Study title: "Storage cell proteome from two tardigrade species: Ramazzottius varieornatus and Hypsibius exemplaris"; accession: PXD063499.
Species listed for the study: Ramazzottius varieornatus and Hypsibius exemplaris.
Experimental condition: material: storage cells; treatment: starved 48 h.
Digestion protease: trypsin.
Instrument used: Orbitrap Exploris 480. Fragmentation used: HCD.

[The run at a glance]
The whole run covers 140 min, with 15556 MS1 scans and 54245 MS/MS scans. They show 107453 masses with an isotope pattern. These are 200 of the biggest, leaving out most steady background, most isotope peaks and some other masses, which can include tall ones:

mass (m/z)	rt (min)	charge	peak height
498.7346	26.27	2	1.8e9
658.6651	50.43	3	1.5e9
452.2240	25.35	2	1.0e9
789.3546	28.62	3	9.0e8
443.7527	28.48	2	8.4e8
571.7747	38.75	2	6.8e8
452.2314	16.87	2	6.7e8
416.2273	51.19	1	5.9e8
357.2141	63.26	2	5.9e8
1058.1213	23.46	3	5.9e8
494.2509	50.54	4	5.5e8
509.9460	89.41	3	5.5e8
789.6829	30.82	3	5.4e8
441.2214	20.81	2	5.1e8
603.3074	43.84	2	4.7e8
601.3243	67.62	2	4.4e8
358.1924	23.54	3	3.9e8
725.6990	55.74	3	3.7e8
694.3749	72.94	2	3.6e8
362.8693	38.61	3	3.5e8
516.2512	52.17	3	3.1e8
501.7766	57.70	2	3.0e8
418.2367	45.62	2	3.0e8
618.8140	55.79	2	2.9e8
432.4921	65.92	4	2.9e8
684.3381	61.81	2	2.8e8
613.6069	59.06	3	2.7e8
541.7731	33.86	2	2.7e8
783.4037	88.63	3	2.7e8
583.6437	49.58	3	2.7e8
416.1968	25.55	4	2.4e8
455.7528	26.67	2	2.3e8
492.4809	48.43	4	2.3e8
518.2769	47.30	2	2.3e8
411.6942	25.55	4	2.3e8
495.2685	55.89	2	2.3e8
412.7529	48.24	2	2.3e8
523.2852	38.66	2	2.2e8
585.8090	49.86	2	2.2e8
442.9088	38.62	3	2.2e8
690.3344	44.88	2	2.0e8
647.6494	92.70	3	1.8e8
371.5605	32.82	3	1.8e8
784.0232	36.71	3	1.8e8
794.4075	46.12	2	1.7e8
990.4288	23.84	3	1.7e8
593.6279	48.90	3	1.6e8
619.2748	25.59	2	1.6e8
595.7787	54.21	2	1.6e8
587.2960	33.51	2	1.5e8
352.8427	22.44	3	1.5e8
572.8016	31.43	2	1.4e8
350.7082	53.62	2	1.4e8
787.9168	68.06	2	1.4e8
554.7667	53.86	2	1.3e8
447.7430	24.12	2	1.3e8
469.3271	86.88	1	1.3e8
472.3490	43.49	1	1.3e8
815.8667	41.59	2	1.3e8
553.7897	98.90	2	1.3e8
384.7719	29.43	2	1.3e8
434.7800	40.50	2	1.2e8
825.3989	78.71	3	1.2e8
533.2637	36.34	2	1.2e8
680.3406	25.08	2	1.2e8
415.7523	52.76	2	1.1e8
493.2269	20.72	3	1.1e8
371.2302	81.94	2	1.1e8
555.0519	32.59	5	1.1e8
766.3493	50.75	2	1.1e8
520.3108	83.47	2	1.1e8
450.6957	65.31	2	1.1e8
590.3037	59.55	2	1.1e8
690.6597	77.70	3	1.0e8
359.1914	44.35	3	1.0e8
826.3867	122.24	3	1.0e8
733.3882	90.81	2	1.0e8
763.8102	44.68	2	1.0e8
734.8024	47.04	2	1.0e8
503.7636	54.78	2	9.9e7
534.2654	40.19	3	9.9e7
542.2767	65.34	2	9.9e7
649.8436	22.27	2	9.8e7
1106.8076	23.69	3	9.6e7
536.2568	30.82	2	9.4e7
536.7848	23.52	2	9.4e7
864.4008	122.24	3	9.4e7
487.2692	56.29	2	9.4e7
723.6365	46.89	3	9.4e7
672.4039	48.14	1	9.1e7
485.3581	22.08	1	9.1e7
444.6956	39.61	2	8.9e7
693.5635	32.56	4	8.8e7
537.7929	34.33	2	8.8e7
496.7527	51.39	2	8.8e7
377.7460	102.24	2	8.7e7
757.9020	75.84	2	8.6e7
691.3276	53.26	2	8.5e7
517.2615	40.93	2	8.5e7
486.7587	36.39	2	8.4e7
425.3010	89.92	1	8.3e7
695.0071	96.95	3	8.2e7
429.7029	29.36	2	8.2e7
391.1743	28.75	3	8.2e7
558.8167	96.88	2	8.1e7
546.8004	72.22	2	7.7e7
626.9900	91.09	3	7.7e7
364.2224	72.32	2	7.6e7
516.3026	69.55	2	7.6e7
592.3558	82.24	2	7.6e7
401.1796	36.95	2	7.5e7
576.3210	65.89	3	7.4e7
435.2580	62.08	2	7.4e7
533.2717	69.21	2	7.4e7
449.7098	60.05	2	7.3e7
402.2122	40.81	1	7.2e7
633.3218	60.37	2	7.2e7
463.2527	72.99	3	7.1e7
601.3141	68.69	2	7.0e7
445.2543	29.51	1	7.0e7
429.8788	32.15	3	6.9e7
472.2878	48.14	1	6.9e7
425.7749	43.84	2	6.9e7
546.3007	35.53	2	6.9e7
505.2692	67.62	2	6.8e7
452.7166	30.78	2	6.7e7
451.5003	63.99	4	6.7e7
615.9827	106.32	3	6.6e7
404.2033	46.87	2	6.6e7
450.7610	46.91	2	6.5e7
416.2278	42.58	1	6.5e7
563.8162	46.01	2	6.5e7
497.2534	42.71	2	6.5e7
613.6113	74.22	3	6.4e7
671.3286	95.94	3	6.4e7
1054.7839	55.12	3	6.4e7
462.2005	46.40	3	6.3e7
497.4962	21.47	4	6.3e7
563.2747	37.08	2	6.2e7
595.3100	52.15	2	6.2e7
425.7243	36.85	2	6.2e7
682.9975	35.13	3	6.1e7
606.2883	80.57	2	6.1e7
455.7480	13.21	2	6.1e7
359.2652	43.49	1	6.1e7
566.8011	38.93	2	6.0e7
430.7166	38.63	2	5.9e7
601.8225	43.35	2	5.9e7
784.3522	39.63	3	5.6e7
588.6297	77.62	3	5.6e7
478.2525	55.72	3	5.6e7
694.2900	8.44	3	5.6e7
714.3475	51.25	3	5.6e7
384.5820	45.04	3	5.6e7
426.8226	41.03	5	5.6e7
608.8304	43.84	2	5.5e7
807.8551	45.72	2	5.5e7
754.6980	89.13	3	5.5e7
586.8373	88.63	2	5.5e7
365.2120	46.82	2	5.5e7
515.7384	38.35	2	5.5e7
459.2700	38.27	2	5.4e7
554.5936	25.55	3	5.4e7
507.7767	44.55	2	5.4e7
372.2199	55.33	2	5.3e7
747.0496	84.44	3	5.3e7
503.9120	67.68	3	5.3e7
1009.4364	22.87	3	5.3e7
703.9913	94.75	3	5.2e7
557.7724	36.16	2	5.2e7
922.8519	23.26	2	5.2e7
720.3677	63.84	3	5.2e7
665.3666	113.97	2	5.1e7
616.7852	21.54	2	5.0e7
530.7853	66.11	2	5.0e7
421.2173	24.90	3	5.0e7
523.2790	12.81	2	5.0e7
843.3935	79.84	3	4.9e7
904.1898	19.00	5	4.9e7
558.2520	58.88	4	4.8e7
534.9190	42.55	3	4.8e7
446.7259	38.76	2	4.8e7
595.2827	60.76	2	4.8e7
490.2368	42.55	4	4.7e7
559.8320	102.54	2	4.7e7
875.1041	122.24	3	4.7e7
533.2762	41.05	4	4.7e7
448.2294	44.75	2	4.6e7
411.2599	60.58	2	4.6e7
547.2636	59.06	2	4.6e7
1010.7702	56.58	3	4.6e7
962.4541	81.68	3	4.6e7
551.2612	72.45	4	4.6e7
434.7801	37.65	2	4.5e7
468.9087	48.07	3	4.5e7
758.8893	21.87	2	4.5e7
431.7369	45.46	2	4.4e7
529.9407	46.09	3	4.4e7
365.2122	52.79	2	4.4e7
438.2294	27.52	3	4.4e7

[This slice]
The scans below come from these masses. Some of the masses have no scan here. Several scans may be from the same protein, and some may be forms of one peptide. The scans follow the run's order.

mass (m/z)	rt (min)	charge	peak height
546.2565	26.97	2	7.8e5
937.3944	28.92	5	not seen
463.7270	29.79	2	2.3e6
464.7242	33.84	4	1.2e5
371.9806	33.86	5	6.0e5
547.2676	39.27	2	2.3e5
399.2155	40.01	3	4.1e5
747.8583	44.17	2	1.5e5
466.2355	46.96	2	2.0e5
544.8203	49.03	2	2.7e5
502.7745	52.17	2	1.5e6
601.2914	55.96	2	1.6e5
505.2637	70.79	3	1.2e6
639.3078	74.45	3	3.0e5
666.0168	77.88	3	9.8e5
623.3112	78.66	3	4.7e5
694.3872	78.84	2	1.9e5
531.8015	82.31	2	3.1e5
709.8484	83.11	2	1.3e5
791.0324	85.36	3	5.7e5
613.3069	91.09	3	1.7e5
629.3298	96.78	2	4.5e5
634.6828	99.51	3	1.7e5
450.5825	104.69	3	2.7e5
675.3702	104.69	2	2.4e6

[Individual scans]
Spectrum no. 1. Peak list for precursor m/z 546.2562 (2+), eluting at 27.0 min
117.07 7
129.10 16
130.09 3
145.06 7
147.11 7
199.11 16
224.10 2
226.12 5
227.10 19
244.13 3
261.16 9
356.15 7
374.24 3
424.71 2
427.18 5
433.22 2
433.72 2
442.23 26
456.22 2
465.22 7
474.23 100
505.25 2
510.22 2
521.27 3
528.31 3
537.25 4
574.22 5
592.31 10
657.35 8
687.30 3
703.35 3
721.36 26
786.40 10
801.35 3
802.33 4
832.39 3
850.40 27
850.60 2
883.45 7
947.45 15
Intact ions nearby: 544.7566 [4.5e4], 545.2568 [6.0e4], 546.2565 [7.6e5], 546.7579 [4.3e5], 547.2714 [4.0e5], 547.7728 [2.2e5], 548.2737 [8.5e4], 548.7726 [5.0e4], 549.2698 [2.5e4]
Fragment assignments: y8++ 474.23, y7 850.40, y6 721.36, y8-CH4SO++ 442.23, internal-PE 227.10, internal-PE-CO 199.11, y1-H2O 129.10, y8 947.45, y7-CH4SO 786.40, y5 592.31, y2 261.16, y6-CH4SO 657.35, b2 145.06, y1 147.11, internal-PEE 356.15, y8-CH4SO 883.45, a2 117.07, y8-H2O++ 465.22, internal-PEEAM(ox) 574.22, internal-PEEA 427.18, precursor-H2O++ 537.25, y2-NH3 244.13, internal-PEEAM(ox)L 687.30, y1-NH3 130.09, y3 374.24, y6-H2O 703.35, y7-H2O 832.39, y5-CH4SO 528.31, y4 521.27, b3-H2O 224.10
Likeliest peptide: GSPEEAM(ox)LNK (confidence 99%)

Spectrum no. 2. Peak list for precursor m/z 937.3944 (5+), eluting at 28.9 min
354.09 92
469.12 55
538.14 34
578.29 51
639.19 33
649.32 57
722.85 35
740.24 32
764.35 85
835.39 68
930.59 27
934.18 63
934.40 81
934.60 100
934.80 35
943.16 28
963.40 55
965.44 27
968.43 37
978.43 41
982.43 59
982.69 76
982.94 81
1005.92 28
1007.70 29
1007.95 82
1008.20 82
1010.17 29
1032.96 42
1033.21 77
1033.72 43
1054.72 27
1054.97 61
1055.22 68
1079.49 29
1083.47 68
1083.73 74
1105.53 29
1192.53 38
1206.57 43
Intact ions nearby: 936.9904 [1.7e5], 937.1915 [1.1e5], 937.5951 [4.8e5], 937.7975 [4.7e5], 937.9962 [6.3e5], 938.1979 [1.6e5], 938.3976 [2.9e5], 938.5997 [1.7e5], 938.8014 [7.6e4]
Fragment assignments: -
Likeliest peptide: no confident match

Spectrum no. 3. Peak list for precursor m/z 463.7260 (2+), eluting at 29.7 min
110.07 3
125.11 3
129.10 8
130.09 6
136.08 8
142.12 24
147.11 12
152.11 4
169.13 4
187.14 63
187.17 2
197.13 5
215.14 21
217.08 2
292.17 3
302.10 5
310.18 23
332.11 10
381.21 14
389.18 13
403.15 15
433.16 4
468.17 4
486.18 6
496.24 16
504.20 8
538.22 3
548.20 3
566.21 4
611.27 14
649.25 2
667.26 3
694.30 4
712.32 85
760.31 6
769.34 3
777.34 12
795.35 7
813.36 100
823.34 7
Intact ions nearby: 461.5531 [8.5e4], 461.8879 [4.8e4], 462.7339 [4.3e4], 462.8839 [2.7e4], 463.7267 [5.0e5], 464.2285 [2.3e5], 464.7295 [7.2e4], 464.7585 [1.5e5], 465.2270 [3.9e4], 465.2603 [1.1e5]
Fragment assignments: y7 813.36, y6 712.32, a2 187.14, y2 310.18, b2 215.14, y4 496.24, internal-TDDA 403.15, y3 381.21, y5 611.27, y1 147.11, internal-TDD 332.11, y1-H2O 129.10, immonium Y 136.08, y7-H2O 795.35, y1-NH3 130.09, internal-DDA 302.10, b2-H2O 197.13, internal-TTDD 433.16, y6-H2O 694.30, y2-H2O 292.17, internal-TD 217.08
Likeliest peptide: ITTDDAYK (confidence 99%)

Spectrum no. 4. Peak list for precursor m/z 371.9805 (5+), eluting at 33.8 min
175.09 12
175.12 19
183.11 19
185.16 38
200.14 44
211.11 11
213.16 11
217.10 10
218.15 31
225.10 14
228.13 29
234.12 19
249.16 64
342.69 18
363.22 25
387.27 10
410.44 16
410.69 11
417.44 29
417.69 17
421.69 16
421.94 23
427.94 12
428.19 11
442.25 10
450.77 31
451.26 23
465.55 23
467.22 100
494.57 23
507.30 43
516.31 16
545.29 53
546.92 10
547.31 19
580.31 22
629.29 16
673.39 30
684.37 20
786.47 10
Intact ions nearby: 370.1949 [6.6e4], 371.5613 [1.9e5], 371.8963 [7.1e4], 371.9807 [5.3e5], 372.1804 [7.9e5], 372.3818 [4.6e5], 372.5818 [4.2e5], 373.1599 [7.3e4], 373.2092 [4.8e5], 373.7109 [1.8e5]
Fragment assignments: a2 200.14, b2 228.13, y13+++ 494.57, y12+++ 465.55, y6 684.37, y5 547.31, y6++ 342.69, y11++ 629.29, b2-NH3 211.11
Likeliest peptide: LNFSHGSHEYHGETIK (confidence 90%)

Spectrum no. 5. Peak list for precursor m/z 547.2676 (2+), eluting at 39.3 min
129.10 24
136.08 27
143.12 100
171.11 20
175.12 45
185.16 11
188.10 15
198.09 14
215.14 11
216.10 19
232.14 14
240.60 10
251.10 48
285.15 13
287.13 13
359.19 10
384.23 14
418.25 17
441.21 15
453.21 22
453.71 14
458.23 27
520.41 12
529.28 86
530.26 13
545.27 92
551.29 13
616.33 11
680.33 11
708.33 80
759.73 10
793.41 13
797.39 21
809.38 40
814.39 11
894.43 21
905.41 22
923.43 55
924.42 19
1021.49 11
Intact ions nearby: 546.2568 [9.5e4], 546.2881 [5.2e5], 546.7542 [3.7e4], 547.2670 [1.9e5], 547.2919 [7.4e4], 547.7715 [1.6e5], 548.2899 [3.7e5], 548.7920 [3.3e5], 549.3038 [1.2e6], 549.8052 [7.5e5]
Fragment assignments: a2 143.12, y5 545.27, y6 708.33, y8 923.43, internal-YS 251.10, y1 175.12, y7 809.38, y4 458.23, immonium Y 136.08, y8-H2O++ 453.21, y8-H2O 905.41, b2 171.11, internal-NT 216.10, y4-NH3 441.21, internal-NT-CO 188.10, internal-NT-H2O 198.09, y2 232.14, y8-NH3++ 453.71, b3 285.15
Likeliest peptide: GINTYSPEGR (confidence 99%)

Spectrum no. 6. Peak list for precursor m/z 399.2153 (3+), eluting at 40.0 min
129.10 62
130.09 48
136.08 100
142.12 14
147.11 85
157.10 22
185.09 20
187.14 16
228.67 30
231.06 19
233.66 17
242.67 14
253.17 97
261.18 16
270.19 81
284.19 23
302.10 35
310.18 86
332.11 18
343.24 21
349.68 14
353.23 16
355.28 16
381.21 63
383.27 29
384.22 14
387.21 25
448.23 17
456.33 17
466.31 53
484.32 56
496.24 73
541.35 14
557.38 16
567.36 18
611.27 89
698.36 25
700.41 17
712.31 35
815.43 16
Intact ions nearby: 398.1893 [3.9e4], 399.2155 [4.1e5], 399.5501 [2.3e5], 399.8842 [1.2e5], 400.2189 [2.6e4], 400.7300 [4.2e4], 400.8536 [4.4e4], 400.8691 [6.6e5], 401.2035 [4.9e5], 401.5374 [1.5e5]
Against scan 3, the neutral mass is about 269.19 Da heavier. Recurring here: scan 3's y1, y2, y3, y4, y5 and y6. Moved by the same mass: that scan's b2 to 484.32 (b4 here).
Fragment assignments: immonium Y 136.08, b2-NH3 253.17, y5 611.27, y2 310.18, y1 147.11, b2 270.19, y4 496.24, y3 381.21, y1-H2O 129.10, b4 484.32, b4-H2O 466.31, y1-NH3 130.09, internal-DDA 302.10, y6 712.31, b3 383.27, b5-H2O++ 284.19, internal-DD 231.06, b5-H2O 567.36, internal-TDD 332.11, a4 456.33, b4-H2O++ 233.66, b7 815.43, a3 355.28, b4++ 242.67
Likeliest peptide: IRITTDDAYK (confidence 99%)

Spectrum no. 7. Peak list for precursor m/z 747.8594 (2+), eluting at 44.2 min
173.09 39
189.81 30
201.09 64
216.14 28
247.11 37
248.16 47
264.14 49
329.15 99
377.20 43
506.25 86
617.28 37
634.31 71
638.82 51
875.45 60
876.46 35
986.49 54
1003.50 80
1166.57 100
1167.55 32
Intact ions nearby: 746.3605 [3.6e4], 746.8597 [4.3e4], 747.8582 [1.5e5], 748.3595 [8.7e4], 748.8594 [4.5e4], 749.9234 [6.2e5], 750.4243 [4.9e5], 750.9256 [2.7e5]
Fragment assignments: y9 1166.57, b3 329.15, y4 506.25, y8 1003.50, y5 634.31, b2 201.09, y7 875.45, y10-H2O++ 638.82, y2 248.16, y3 377.20, a2 173.09, y5-NH3 617.28
Likeliest peptide: AEQYQQLQEETK (confidence 99%)

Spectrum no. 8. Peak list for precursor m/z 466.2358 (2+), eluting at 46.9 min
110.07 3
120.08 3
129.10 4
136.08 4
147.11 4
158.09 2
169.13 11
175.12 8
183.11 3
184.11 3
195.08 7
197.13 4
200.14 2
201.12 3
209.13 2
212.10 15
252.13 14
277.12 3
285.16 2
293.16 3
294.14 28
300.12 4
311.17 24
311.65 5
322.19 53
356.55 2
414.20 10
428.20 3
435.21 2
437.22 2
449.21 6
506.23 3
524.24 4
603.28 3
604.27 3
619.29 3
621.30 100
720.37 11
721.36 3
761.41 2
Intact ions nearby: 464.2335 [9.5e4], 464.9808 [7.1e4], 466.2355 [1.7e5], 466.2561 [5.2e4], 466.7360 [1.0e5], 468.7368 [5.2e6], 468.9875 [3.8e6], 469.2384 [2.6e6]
Fragment assignments: y5 621.30, y2 322.19, b3-NH3 294.14, b3 311.17, b2 212.10, internal-PV-CO 169.13, y6 720.37, y1 175.12, b2-NH3 195.08, internal-PSD 300.12, y4 524.24, internal-PV 197.13, y5-NH3 604.27, a2 184.11, b3-H2O 293.16, y5-H2O 603.28, immonium F 120.08, y4-H2O 506.23, y3 437.22, y1-NH3 158.09
Likeliest peptide: NPVPSDFR (confidence 99%)

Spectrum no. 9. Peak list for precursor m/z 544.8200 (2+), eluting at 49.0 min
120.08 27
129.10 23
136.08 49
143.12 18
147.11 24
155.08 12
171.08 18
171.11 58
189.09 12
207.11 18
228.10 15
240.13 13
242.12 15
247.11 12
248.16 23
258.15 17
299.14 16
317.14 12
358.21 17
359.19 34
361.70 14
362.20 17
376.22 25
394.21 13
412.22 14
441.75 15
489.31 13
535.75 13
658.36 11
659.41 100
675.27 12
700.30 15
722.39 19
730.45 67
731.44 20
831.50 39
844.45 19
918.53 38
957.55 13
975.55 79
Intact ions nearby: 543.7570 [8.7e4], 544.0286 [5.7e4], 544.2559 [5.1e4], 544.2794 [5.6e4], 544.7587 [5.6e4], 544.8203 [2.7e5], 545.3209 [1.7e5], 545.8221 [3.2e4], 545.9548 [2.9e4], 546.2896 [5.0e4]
Fragment assignments: y6 659.41, y10 975.55, y7 730.45, b2 171.11, y8 831.50, y9 918.53, b4 359.19, y3 376.22, y1 147.11, y2 248.16, y1-H2O 129.10, internal-ST-H2O 171.08, a2 143.12, b3 258.15, y3-H2O 358.21, b5-H2O 412.22, y10-H2O 957.55, y4 489.31, b3-H2O 240.13, internal-GSTA 317.14, internal-ST 189.09
Likeliest peptide: LGSTAIGIQTK (confidence 99%)

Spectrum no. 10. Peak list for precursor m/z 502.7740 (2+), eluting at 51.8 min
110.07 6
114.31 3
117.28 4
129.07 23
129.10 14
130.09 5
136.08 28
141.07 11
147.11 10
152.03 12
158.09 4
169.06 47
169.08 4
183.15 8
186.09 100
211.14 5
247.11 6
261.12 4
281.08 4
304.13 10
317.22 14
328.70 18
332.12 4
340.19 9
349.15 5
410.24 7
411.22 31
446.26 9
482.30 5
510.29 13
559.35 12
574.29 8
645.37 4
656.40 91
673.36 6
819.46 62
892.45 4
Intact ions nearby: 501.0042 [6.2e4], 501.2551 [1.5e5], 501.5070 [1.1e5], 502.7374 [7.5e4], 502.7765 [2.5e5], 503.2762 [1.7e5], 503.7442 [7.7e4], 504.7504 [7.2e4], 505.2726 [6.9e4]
Fragment assignments: b2 186.09, y6 656.40, y7 819.46, b2-NH3 169.06, internal-PLEA 411.22, immonium Y 136.08, y6++ 328.70, y1-H2O 129.10, y3 317.22, internal-PLEAV 510.29, y5 559.35, y1 147.11, internal-PLE 340.19, y4 446.26, internal-PL-CO 183.15, y7++ 410.24, internal-PL 211.14, b3 349.15, y1-NH3 130.09, b3-NH3 332.12, internal-YP 261.12, a2 158.09
Likeliest peptide: GQYPLEAVK (confidence 99%)

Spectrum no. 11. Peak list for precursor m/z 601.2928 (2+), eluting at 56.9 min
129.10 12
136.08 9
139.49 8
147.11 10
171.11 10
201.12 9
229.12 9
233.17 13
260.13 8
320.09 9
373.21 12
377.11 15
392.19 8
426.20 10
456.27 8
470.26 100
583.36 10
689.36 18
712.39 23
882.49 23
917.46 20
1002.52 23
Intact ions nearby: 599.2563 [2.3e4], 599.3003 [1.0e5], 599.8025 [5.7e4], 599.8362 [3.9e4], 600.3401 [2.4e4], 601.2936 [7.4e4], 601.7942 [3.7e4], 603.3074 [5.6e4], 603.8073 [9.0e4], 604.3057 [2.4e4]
Fragment assignments: y4 470.26, y6 712.39, y8 882.49, b4 377.11, y3 373.21, y1-H2O 129.10, b5-CH4SO 426.20, internal-GI 171.11, y1 147.11, b3 320.09
Likeliest peptide: GDM(ox)GIEIPPEK (confidence 99%)

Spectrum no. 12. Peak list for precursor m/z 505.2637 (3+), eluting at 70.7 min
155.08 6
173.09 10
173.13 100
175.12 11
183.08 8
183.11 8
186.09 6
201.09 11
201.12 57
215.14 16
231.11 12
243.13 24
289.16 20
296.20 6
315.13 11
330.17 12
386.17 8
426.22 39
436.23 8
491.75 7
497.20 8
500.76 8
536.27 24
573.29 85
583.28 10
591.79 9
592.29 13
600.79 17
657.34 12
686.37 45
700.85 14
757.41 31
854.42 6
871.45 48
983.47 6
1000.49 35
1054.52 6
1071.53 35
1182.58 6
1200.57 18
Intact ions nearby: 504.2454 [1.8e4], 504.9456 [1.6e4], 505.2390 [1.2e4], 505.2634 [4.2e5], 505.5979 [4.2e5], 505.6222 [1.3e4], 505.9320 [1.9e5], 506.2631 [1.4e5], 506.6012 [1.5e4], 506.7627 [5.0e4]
Fragment assignments: a2 173.13, y4 573.29, b2 201.12, y7 871.45, y5 686.37, y3 426.22, y8 1000.49, y9 1071.53, y6 757.41, internal-LE 243.13, y9++ 536.27, y2 289.16, y10 1200.57, y10++ 600.79, internal-LE-CO 215.14, y12++ 700.85, y10-NH3++ 592.29, y11++ 657.34, internal-SLE 330.17, internal-EA 201.09, internal-AEN 315.13, y1 175.12, internal-EA-CO 173.09, y10-H2O++ 591.79, b2-H2O 183.11, internal-EA-H2O 183.08, internal-AENA 386.17, y8++ 500.76, y7++ 436.23, y8-H2O++ 491.75, y10-H2O 1182.58, internal-NA 186.09, y7-NH3 854.42, b3-H2O 296.20, y8-NH3 983.47, y9-NH3 1054.52
Likeliest peptide: ISLEAENAIFHNR (confidence 99%)

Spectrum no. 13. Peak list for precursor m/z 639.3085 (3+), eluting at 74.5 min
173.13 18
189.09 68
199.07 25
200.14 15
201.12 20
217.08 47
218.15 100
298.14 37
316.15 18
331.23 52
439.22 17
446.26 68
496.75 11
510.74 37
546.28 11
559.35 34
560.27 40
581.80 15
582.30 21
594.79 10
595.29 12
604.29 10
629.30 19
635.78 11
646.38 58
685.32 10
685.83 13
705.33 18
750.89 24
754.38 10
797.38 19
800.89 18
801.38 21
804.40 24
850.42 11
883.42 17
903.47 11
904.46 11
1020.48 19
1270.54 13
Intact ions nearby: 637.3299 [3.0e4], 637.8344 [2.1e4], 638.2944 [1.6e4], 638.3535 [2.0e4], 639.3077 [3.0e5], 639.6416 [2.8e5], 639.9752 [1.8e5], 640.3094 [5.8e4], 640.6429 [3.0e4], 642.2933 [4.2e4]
Fragment assignments: y2 218.15, y4 446.26, a2 189.09, y6 646.38, y3 331.23, b2 217.08, b10++ 560.27, b9++ 510.74, b3-H2O 298.14, y5 559.35, b2-H2O 199.07, y2-NH3 201.12, y7 797.38, b9 1020.48, y14++ 800.89, b3 316.15, b8 883.42, y2-H2O 200.14, b11 1270.54, b11++ 635.78, y15++ 850.42, b7 754.38
Likeliest peptide: DTVTSHLEHVC(triox)SLDIAK (confidence 90%)

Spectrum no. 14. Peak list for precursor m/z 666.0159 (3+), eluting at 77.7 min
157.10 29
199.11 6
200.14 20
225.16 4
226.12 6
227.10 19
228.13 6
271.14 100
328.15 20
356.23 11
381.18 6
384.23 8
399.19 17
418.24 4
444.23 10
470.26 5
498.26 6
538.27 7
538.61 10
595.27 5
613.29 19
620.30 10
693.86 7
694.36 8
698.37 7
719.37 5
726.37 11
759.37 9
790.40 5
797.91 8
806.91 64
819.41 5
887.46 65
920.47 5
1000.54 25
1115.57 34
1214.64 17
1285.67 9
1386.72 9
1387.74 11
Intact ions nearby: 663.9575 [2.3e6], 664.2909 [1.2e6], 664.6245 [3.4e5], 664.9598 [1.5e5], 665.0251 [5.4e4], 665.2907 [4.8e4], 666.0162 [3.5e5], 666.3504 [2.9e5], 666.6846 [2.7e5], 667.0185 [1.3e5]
Fragment assignments: b3 271.14, y8 887.46, y15++ 806.91, y10 1115.57, b2 157.10, y9 1000.54, internal-PET 328.15, internal-NL-CO 200.14, internal-PETAVD 613.29, internal-PE 227.10, internal-PETA 399.19, y11 1214.64, a4 356.23, y8++ 444.23, y5 620.30, y13 1386.72, y12 1285.67, b4 384.23, y15-H2O++ 797.91, y13++ 693.86, internal-PE-CO 199.11, internal-PETAV 498.26, internal-NL 228.13, y7 790.40, y6 719.37, y17++ 920.47, y3 418.24
Likeliest peptide: GVNLPETAVDLPAVSDRDK (confidence 99%)

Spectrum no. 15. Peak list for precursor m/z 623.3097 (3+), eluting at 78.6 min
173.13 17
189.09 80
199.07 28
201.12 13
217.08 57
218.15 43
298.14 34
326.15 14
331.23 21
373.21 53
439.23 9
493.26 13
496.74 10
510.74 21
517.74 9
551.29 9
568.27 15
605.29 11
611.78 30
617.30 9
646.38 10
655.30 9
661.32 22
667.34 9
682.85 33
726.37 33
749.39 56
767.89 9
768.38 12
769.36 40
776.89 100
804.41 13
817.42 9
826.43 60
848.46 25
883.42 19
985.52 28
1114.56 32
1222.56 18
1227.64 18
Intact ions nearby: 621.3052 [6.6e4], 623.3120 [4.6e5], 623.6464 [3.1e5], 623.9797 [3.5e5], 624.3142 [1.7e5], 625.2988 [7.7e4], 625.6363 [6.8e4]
Against scan 13, the neutral mass is about 48.00 Da lighter. Recurring here: that scan's b2, b8, b9++, y2, y3 and y6. Shifted by that mass, divided by the ion's charge: scan 13's b11 to 1222.56, b11++ to 611.78, y7 to 749.39, y14++ to 776.89, y15++ to 826.43.
Fragment assignments: y14++ 776.89, a2 189.09, y15++ 826.43, b2 217.08, y7 749.39, y2 218.15, b14++ 769.36, b3-H2O 298.14, y12++ 682.85, y13++ 726.37, y10 1114.56, b11++ 611.78, b2-H2O 199.07, y9 985.52, y8 848.46, b9++ 510.74, y3 331.23, b8 883.42, b11 1222.56, y11 1227.64, internal-TSH 326.15, y2-NH3 201.12, y9++ 493.26, y14-NH3++ 768.38, y6 646.38, internal-TSHL 439.23, y15-H2O++ 817.42, b12++ 655.30, y15+++ 551.29, y14-H2O++ 767.89, precursor-H2O+++ 617.30
Likeliest peptide: DTVTSHLEHVCSLDIAK (confidence 99%)

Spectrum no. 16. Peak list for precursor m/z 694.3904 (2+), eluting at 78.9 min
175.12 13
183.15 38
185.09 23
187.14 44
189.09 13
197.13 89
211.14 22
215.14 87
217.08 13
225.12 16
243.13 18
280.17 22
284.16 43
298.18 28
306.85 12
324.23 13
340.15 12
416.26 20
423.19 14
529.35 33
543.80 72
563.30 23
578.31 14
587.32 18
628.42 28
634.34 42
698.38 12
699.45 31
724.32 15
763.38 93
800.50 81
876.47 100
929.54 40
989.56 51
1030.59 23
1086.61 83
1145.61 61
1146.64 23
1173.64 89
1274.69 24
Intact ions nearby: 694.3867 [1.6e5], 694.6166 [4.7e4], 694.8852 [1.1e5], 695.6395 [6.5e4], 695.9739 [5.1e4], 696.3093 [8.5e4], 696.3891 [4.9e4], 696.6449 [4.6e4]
Fragment assignments: y8 876.47, y7 763.38, b2-H2O 197.13, y11 1173.64, b2 215.14, y10 1086.61, y10++ 543.80, y9 989.56, a2 187.14, b3-H2O 284.16, y6 634.34, internal-PL-CO 183.15, internal-SPL 298.18, y12 1274.69, y5 563.30, internal-SP 185.09, internal-PL 211.14, internal-SPL-H2O 280.17, internal-LE 243.13, y11++ 587.32, internal-LE-H2O 225.12, y11-H2O++ 578.31, internal-TS 189.09, internal-PLL 324.23
Likeliest peptide: ITSPLLEASSIEK (confidence 99%)

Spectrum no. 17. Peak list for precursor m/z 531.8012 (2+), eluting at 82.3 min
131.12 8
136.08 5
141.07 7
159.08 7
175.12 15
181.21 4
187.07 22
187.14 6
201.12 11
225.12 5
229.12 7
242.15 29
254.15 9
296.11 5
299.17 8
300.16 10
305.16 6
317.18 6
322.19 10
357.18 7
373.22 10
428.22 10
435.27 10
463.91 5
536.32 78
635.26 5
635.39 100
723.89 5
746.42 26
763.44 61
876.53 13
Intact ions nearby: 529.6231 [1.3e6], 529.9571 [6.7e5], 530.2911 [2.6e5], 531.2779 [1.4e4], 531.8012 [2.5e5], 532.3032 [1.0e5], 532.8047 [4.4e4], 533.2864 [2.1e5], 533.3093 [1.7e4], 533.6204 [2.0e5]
Fragment assignments: y5 635.39, y4 536.32, y6 763.44, internal-LQ 242.15, y6-NH3 746.42, b2 187.07, y1 175.12, y7 876.53, internal-VT 201.12, y6-H2O++ 373.22, y3 435.27, b4 428.22, b3 300.16, y2 322.19, internal-DLQ 357.18, a2 159.08, internal-DL 229.12, y2-NH3 305.16
Likeliest peptide: ADLQVTIFR (confidence 99%)

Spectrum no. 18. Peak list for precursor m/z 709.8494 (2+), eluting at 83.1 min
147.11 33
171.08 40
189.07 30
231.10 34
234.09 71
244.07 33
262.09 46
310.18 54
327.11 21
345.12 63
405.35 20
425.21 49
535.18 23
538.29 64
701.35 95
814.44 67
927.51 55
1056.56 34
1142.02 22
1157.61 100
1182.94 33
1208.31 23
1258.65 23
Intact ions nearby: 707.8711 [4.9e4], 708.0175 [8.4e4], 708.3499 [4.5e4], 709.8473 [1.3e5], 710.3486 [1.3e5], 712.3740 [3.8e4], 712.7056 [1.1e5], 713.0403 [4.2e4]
Fragment assignments: y9 1157.61, y5 701.35, a2 234.09, y6 814.44, y4 538.29, b3-H2O 345.12, y7 927.51, y2 310.18, y3 425.21, b2 262.09, y8 1056.56, internal-TE 231.10, b2-H2O 244.07, y1 147.11, y10 1258.65
Likeliest peptide: C(cam)TTELIYIDYK (confidence 99%)

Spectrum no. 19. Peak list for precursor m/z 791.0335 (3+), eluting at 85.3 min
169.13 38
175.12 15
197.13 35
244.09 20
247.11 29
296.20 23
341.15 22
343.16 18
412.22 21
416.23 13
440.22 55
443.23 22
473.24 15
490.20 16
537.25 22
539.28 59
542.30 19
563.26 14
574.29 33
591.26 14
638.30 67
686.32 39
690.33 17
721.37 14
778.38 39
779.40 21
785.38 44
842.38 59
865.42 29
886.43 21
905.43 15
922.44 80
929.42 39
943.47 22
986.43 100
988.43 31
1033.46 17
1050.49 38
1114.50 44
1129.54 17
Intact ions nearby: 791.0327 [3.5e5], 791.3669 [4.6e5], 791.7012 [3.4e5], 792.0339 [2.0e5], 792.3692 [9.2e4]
Fragment assignments: y9 986.43, y9-CH4SO 922.44, y5 638.30, b6 539.28, y7 842.38, b5 440.22, y10 1114.50, b8 785.38, y7-CH4SO 778.38, y8 929.42, b7 686.32, internal-PV-CO 169.13, y10-CH4SO 1050.49, internal-PV 197.13, y5-CH4SO 574.29, internal-VM(ox) 247.11, y8-CH4SO 865.42, internal-PVV 296.20, b4 341.15, b10 943.47, y4 537.25, internal-PVVM(ox) 443.23, a5 412.22, b9 886.43, b3 244.09, internal-PVVM(ox)V 542.30, b11 1129.54, y1 175.12, y6-CH4SO 721.37
Likeliest peptide: AGDPVVM(ox)VTGWQQGSGFTNTM(ox)R (confidence 99%)

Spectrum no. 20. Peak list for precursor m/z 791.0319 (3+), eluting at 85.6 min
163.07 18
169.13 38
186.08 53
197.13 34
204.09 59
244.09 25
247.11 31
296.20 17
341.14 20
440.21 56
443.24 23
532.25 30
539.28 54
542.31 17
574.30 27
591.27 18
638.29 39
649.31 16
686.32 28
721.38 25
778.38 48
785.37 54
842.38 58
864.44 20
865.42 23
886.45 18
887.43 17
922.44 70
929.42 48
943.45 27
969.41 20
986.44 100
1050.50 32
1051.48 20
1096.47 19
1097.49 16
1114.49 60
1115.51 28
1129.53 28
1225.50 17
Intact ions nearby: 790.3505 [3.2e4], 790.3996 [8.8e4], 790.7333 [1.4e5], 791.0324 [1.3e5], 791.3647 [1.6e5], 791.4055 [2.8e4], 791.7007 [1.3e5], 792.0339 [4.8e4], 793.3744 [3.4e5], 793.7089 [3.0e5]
The same precursor as scan 19 and at about the same time. Shared peaks include scan 19's b9, b10, b11, y5, y7, y8, y9 and y10.
Fragment assignments: y9 986.44, y9-CH4SO 922.44, y10 1114.49, y7 842.38, b5 440.21, y6 785.37, b6 539.28, y8 929.42, y7-CH4SO 778.38, y5 638.29, internal-PV-CO 169.13, internal-PV 197.13, internal-VM(ox) 247.11, b11 1129.53, b7 686.32, y5-CH4SO 574.30, b10 943.45, b3 244.09, internal-PVVM(ox) 443.24, b4 341.14, y9-NH3 969.41, y10-H2O 1096.47, b9 886.45, y11-NH3 1225.50, internal-PVV 296.20, y10-NH3 1097.49
Likeliest peptide: AGDPVVM(ox)VTGWQQGSGFTNTM(ox)R (confidence 99%)

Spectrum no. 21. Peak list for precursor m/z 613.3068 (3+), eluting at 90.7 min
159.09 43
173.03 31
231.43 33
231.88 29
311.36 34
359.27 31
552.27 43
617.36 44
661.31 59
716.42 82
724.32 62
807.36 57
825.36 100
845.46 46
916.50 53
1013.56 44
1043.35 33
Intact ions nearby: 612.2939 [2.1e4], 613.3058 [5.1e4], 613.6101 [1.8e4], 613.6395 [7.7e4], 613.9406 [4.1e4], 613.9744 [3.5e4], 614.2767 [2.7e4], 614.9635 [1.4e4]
Fragment assignments: b6 825.36, y6 716.42, b5 724.32, b6-H2O 807.36, y8 916.50, y7 845.46, y5 617.36, y9 1013.56, y3 359.27
Likeliest peptide: M(ox)YHLYTPAEVEEVLK (confidence 99%)

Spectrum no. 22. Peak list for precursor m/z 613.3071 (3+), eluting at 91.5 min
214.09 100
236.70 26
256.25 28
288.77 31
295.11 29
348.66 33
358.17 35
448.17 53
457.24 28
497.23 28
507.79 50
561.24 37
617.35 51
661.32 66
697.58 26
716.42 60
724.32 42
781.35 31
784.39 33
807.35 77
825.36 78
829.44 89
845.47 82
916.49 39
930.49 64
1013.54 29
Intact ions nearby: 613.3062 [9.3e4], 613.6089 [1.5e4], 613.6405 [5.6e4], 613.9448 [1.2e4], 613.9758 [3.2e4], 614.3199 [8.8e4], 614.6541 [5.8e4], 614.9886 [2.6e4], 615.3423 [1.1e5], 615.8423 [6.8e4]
Same precursor as scan 21. Recurring here: scan 21's b5, b6, y5, y6, y7, y8 and y9.
Fragment assignments: y7 845.47, b6 825.36, b6-H2O 807.35, y6 716.42, b3 448.17, y5 617.35, b5 724.32, y8 916.49, b4 561.24, y9 1013.54, b8++ 497.23
Likeliest peptide: M(ox)YHLYTPAEVEEVLK (confidence 99%)

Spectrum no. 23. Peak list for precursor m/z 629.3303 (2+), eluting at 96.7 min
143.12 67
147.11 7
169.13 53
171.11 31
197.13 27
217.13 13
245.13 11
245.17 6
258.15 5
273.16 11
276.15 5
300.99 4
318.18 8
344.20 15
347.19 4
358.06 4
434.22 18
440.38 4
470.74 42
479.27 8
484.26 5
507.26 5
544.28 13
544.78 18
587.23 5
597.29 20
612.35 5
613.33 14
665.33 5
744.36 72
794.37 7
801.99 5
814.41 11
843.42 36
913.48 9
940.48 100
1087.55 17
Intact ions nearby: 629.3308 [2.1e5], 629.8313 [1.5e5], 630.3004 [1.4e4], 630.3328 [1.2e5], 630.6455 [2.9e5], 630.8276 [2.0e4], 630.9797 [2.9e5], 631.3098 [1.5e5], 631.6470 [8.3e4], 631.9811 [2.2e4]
Fragment assignments: y8 940.48, y6 744.36, a2 143.12, internal-PV-CO 169.13, y8++ 470.74, y7 843.42, b2 171.11, internal-PV 197.13, y5 597.29, y4 434.22, y9++ isotope 544.78, y9 1087.55, internal-FPV 344.20, internal-FP-CO 217.13, y9++ 544.28, internal-FP 245.13, b3 318.18, y1 147.11, y2 276.15, internal-PVFYSA 665.33, internal-PVFY 507.26, y2-H2O 258.15, y3 347.19
Likeliest peptide: GIFPVFYSAEK (confidence 99%)

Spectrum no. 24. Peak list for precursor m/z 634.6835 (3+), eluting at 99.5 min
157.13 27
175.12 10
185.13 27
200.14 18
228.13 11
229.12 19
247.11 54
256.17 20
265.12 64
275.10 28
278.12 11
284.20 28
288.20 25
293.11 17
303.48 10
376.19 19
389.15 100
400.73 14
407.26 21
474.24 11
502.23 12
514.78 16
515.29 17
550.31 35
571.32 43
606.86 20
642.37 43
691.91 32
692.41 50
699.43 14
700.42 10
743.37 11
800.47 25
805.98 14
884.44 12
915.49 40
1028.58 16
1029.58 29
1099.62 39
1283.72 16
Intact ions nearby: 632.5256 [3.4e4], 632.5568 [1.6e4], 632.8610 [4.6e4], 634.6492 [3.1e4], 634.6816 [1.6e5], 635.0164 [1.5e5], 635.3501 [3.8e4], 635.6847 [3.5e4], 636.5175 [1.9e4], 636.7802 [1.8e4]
Fragment assignments: b3-H2O 389.15, a2 265.12, y13++ isotope 692.41, y5 571.32, y12++ 642.37, y8 915.49, y10 1099.62, y10++ 550.31, y13++ 691.91, b2-H2O 275.10, internal-LVA 284.20, internal-AI-CO 157.13, internal-AI 185.13, y7 800.47, y2 288.20, y11++ 606.86, internal-AIA 256.17, internal-LD 229.12, internal-NL-CO 200.14, b2 293.11, y9 1028.58, y12 1283.72, y9++ 514.78, y7++ 400.73, y6 699.43, b4-H2O 502.23, internal-NL 228.13, y1 175.12
Likeliest peptide: EYNLVAIALDTKGPEIR (confidence 99%)

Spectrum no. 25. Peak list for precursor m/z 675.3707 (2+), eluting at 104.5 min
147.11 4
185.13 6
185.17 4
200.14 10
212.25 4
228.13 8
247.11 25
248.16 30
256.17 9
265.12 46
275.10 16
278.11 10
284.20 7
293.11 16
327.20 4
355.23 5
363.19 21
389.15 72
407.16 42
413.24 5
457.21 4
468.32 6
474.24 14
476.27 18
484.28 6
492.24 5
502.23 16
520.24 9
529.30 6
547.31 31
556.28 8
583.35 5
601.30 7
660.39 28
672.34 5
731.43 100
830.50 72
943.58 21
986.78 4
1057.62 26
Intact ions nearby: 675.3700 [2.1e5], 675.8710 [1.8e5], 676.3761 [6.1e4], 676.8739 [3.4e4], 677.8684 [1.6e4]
Against scan 24, the neutral mass is about 552.30 Da lighter. Recurring here: scan 24's b2. Shifted by that mass: that scan's y7 to 248.16 (y2 here), y8 to 363.19 (y3 here), y9 to 476.27 (y4 here), y10 to 547.31 (y5 here), y12 to 731.43 (y7 here).
Fragment assignments: y7 731.43, y8 830.50, b3-H2O 389.15, a2 265.12, b3 407.16, y5 547.31, y2 248.16, y6 660.39, y10 1057.62, y9 943.58, y3 363.19, y4 476.27, b2-H2O 275.10, b4-H2O 502.23, b2 293.11, internal-YN 278.11, internal-NL-CO 200.14, b4 520.24, internal-AIA 256.17, internal-NL 228.13, internal-LVA 284.20, b5-H2O 601.30, y5-H2O 529.30, internal-AI 185.13, a4 492.24, internal-VAIA 355.23, internal-IALD 413.24, y1 147.11, internal-NLV 327.20
Likeliest peptide: EYNLVAIALDTK (confidence 99%)

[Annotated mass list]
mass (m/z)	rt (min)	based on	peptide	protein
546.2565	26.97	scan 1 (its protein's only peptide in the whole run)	GSPEEAM(ox)LNK	Uncharacterized protein (A0A1D1VB14) (rests on one peptide)
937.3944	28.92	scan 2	unknown	-
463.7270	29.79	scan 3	ITTDDAYK	Pyruvate kinase (A0A1D1UUN2)
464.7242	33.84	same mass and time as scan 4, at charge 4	LNFSHGSHEYHGETIK	Pyruvate kinase (A0A1D1UUN2)
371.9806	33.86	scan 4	LNFSHGSHEYHGETIK	Pyruvate kinase (A0A1D1UUN2)
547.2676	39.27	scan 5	GINTYSPEGR	Proteasome subunit alpha type (A0A1D1UYE5)
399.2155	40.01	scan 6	IRITTDDAYK	Pyruvate kinase (A0A1D1UUN2)
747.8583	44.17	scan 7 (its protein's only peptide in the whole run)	AEQYQQLQEETK	JmjC domain-containing protein (A0A1D1VFG1) (rests on one peptide)
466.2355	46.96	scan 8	NPVPSDFR	Uncharacterized protein (A0A1D1UPQ4)
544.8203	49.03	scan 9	LGSTAIGIQTK	Proteasome subunit alpha type (A0A1D1UYE5)
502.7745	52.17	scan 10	GQYPLEAVK	Pyruvate kinase (A0A1D1UUN2)
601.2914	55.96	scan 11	GDM(ox)GIEIPPEK	Pyruvate kinase (A0A1D1UUN2)
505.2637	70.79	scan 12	ISLEAENAIFHNR	Pyruvate kinase (A0A1D1UUN2)
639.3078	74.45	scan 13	DTVTSHLEHVC(triox)SLDIAK	Pyruvate kinase (A0A1D1UUN2)
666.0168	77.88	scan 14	GVNLPETAVDLPAVSDRDK	Pyruvate kinase (A0A1D1UUN2)
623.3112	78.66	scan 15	DTVTSHLEHVCSLDIAK	Pyruvate kinase (A0A1D1UUN2)
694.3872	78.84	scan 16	ITSPLLEASSIEK	Proteasome subunit alpha type (A0A1D1UYE5)
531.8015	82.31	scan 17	ADLQVTIFR	Uncharacterized protein (A0A1D1UPQ4)
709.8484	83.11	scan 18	C(cam)TTELIYIDYK	Pyruvate kinase (A0A1D1UUN2)
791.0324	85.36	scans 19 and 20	AGDPVVM(ox)VTGWQQGSGFTNTM(ox)R	Pyruvate kinase (A0A1D1UUN2)
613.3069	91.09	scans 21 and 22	M(ox)YHLYTPAEVEEVLK	Proteasome subunit alpha type (A0A1D1UYE5)
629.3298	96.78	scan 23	GIFPVFYSAEK	Pyruvate kinase (A0A1D1UUN2)
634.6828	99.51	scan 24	EYNLVAIALDTKGPEIR	Pyruvate kinase (A0A1D1UUN2)
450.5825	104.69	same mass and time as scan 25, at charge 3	EYNLVAIALDTK	Pyruvate kinase (A0A1D1UUN2)
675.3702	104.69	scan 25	EYNLVAIALDTK	Pyruvate kinase (A0A1D1UUN2)

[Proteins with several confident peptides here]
- Scans 3, 4, 6, 10, 11, 12, 13, 14, 15, 18, 19, 20, 23, 24 and 25: 13 peptides of Pyruvate kinase (RvY_03701-1, A0A1D1UUN2). These scans cover residues 49-65, 102-117, 130-146, 166-175, 178-188, 234-252, 321-331, 394-402, 407-419, 494-504 and 531-552 of its 566 residues.
- Scans 5, 9, 16, 21 and 22: 4 peptides of Proteasome subunit alpha type (RvY_05362-1, A0A1D1UYE5). These scans cover residues 11-20, 33-43, 54-66 and 219-233 of its 236 residues.
- Scans 8 and 17: 2 peptides of Uncharacterized protein (RvY_02798-1, A0A1D1UPQ4). These scans cover residues 65-72 and 237-245 of its 275 residues.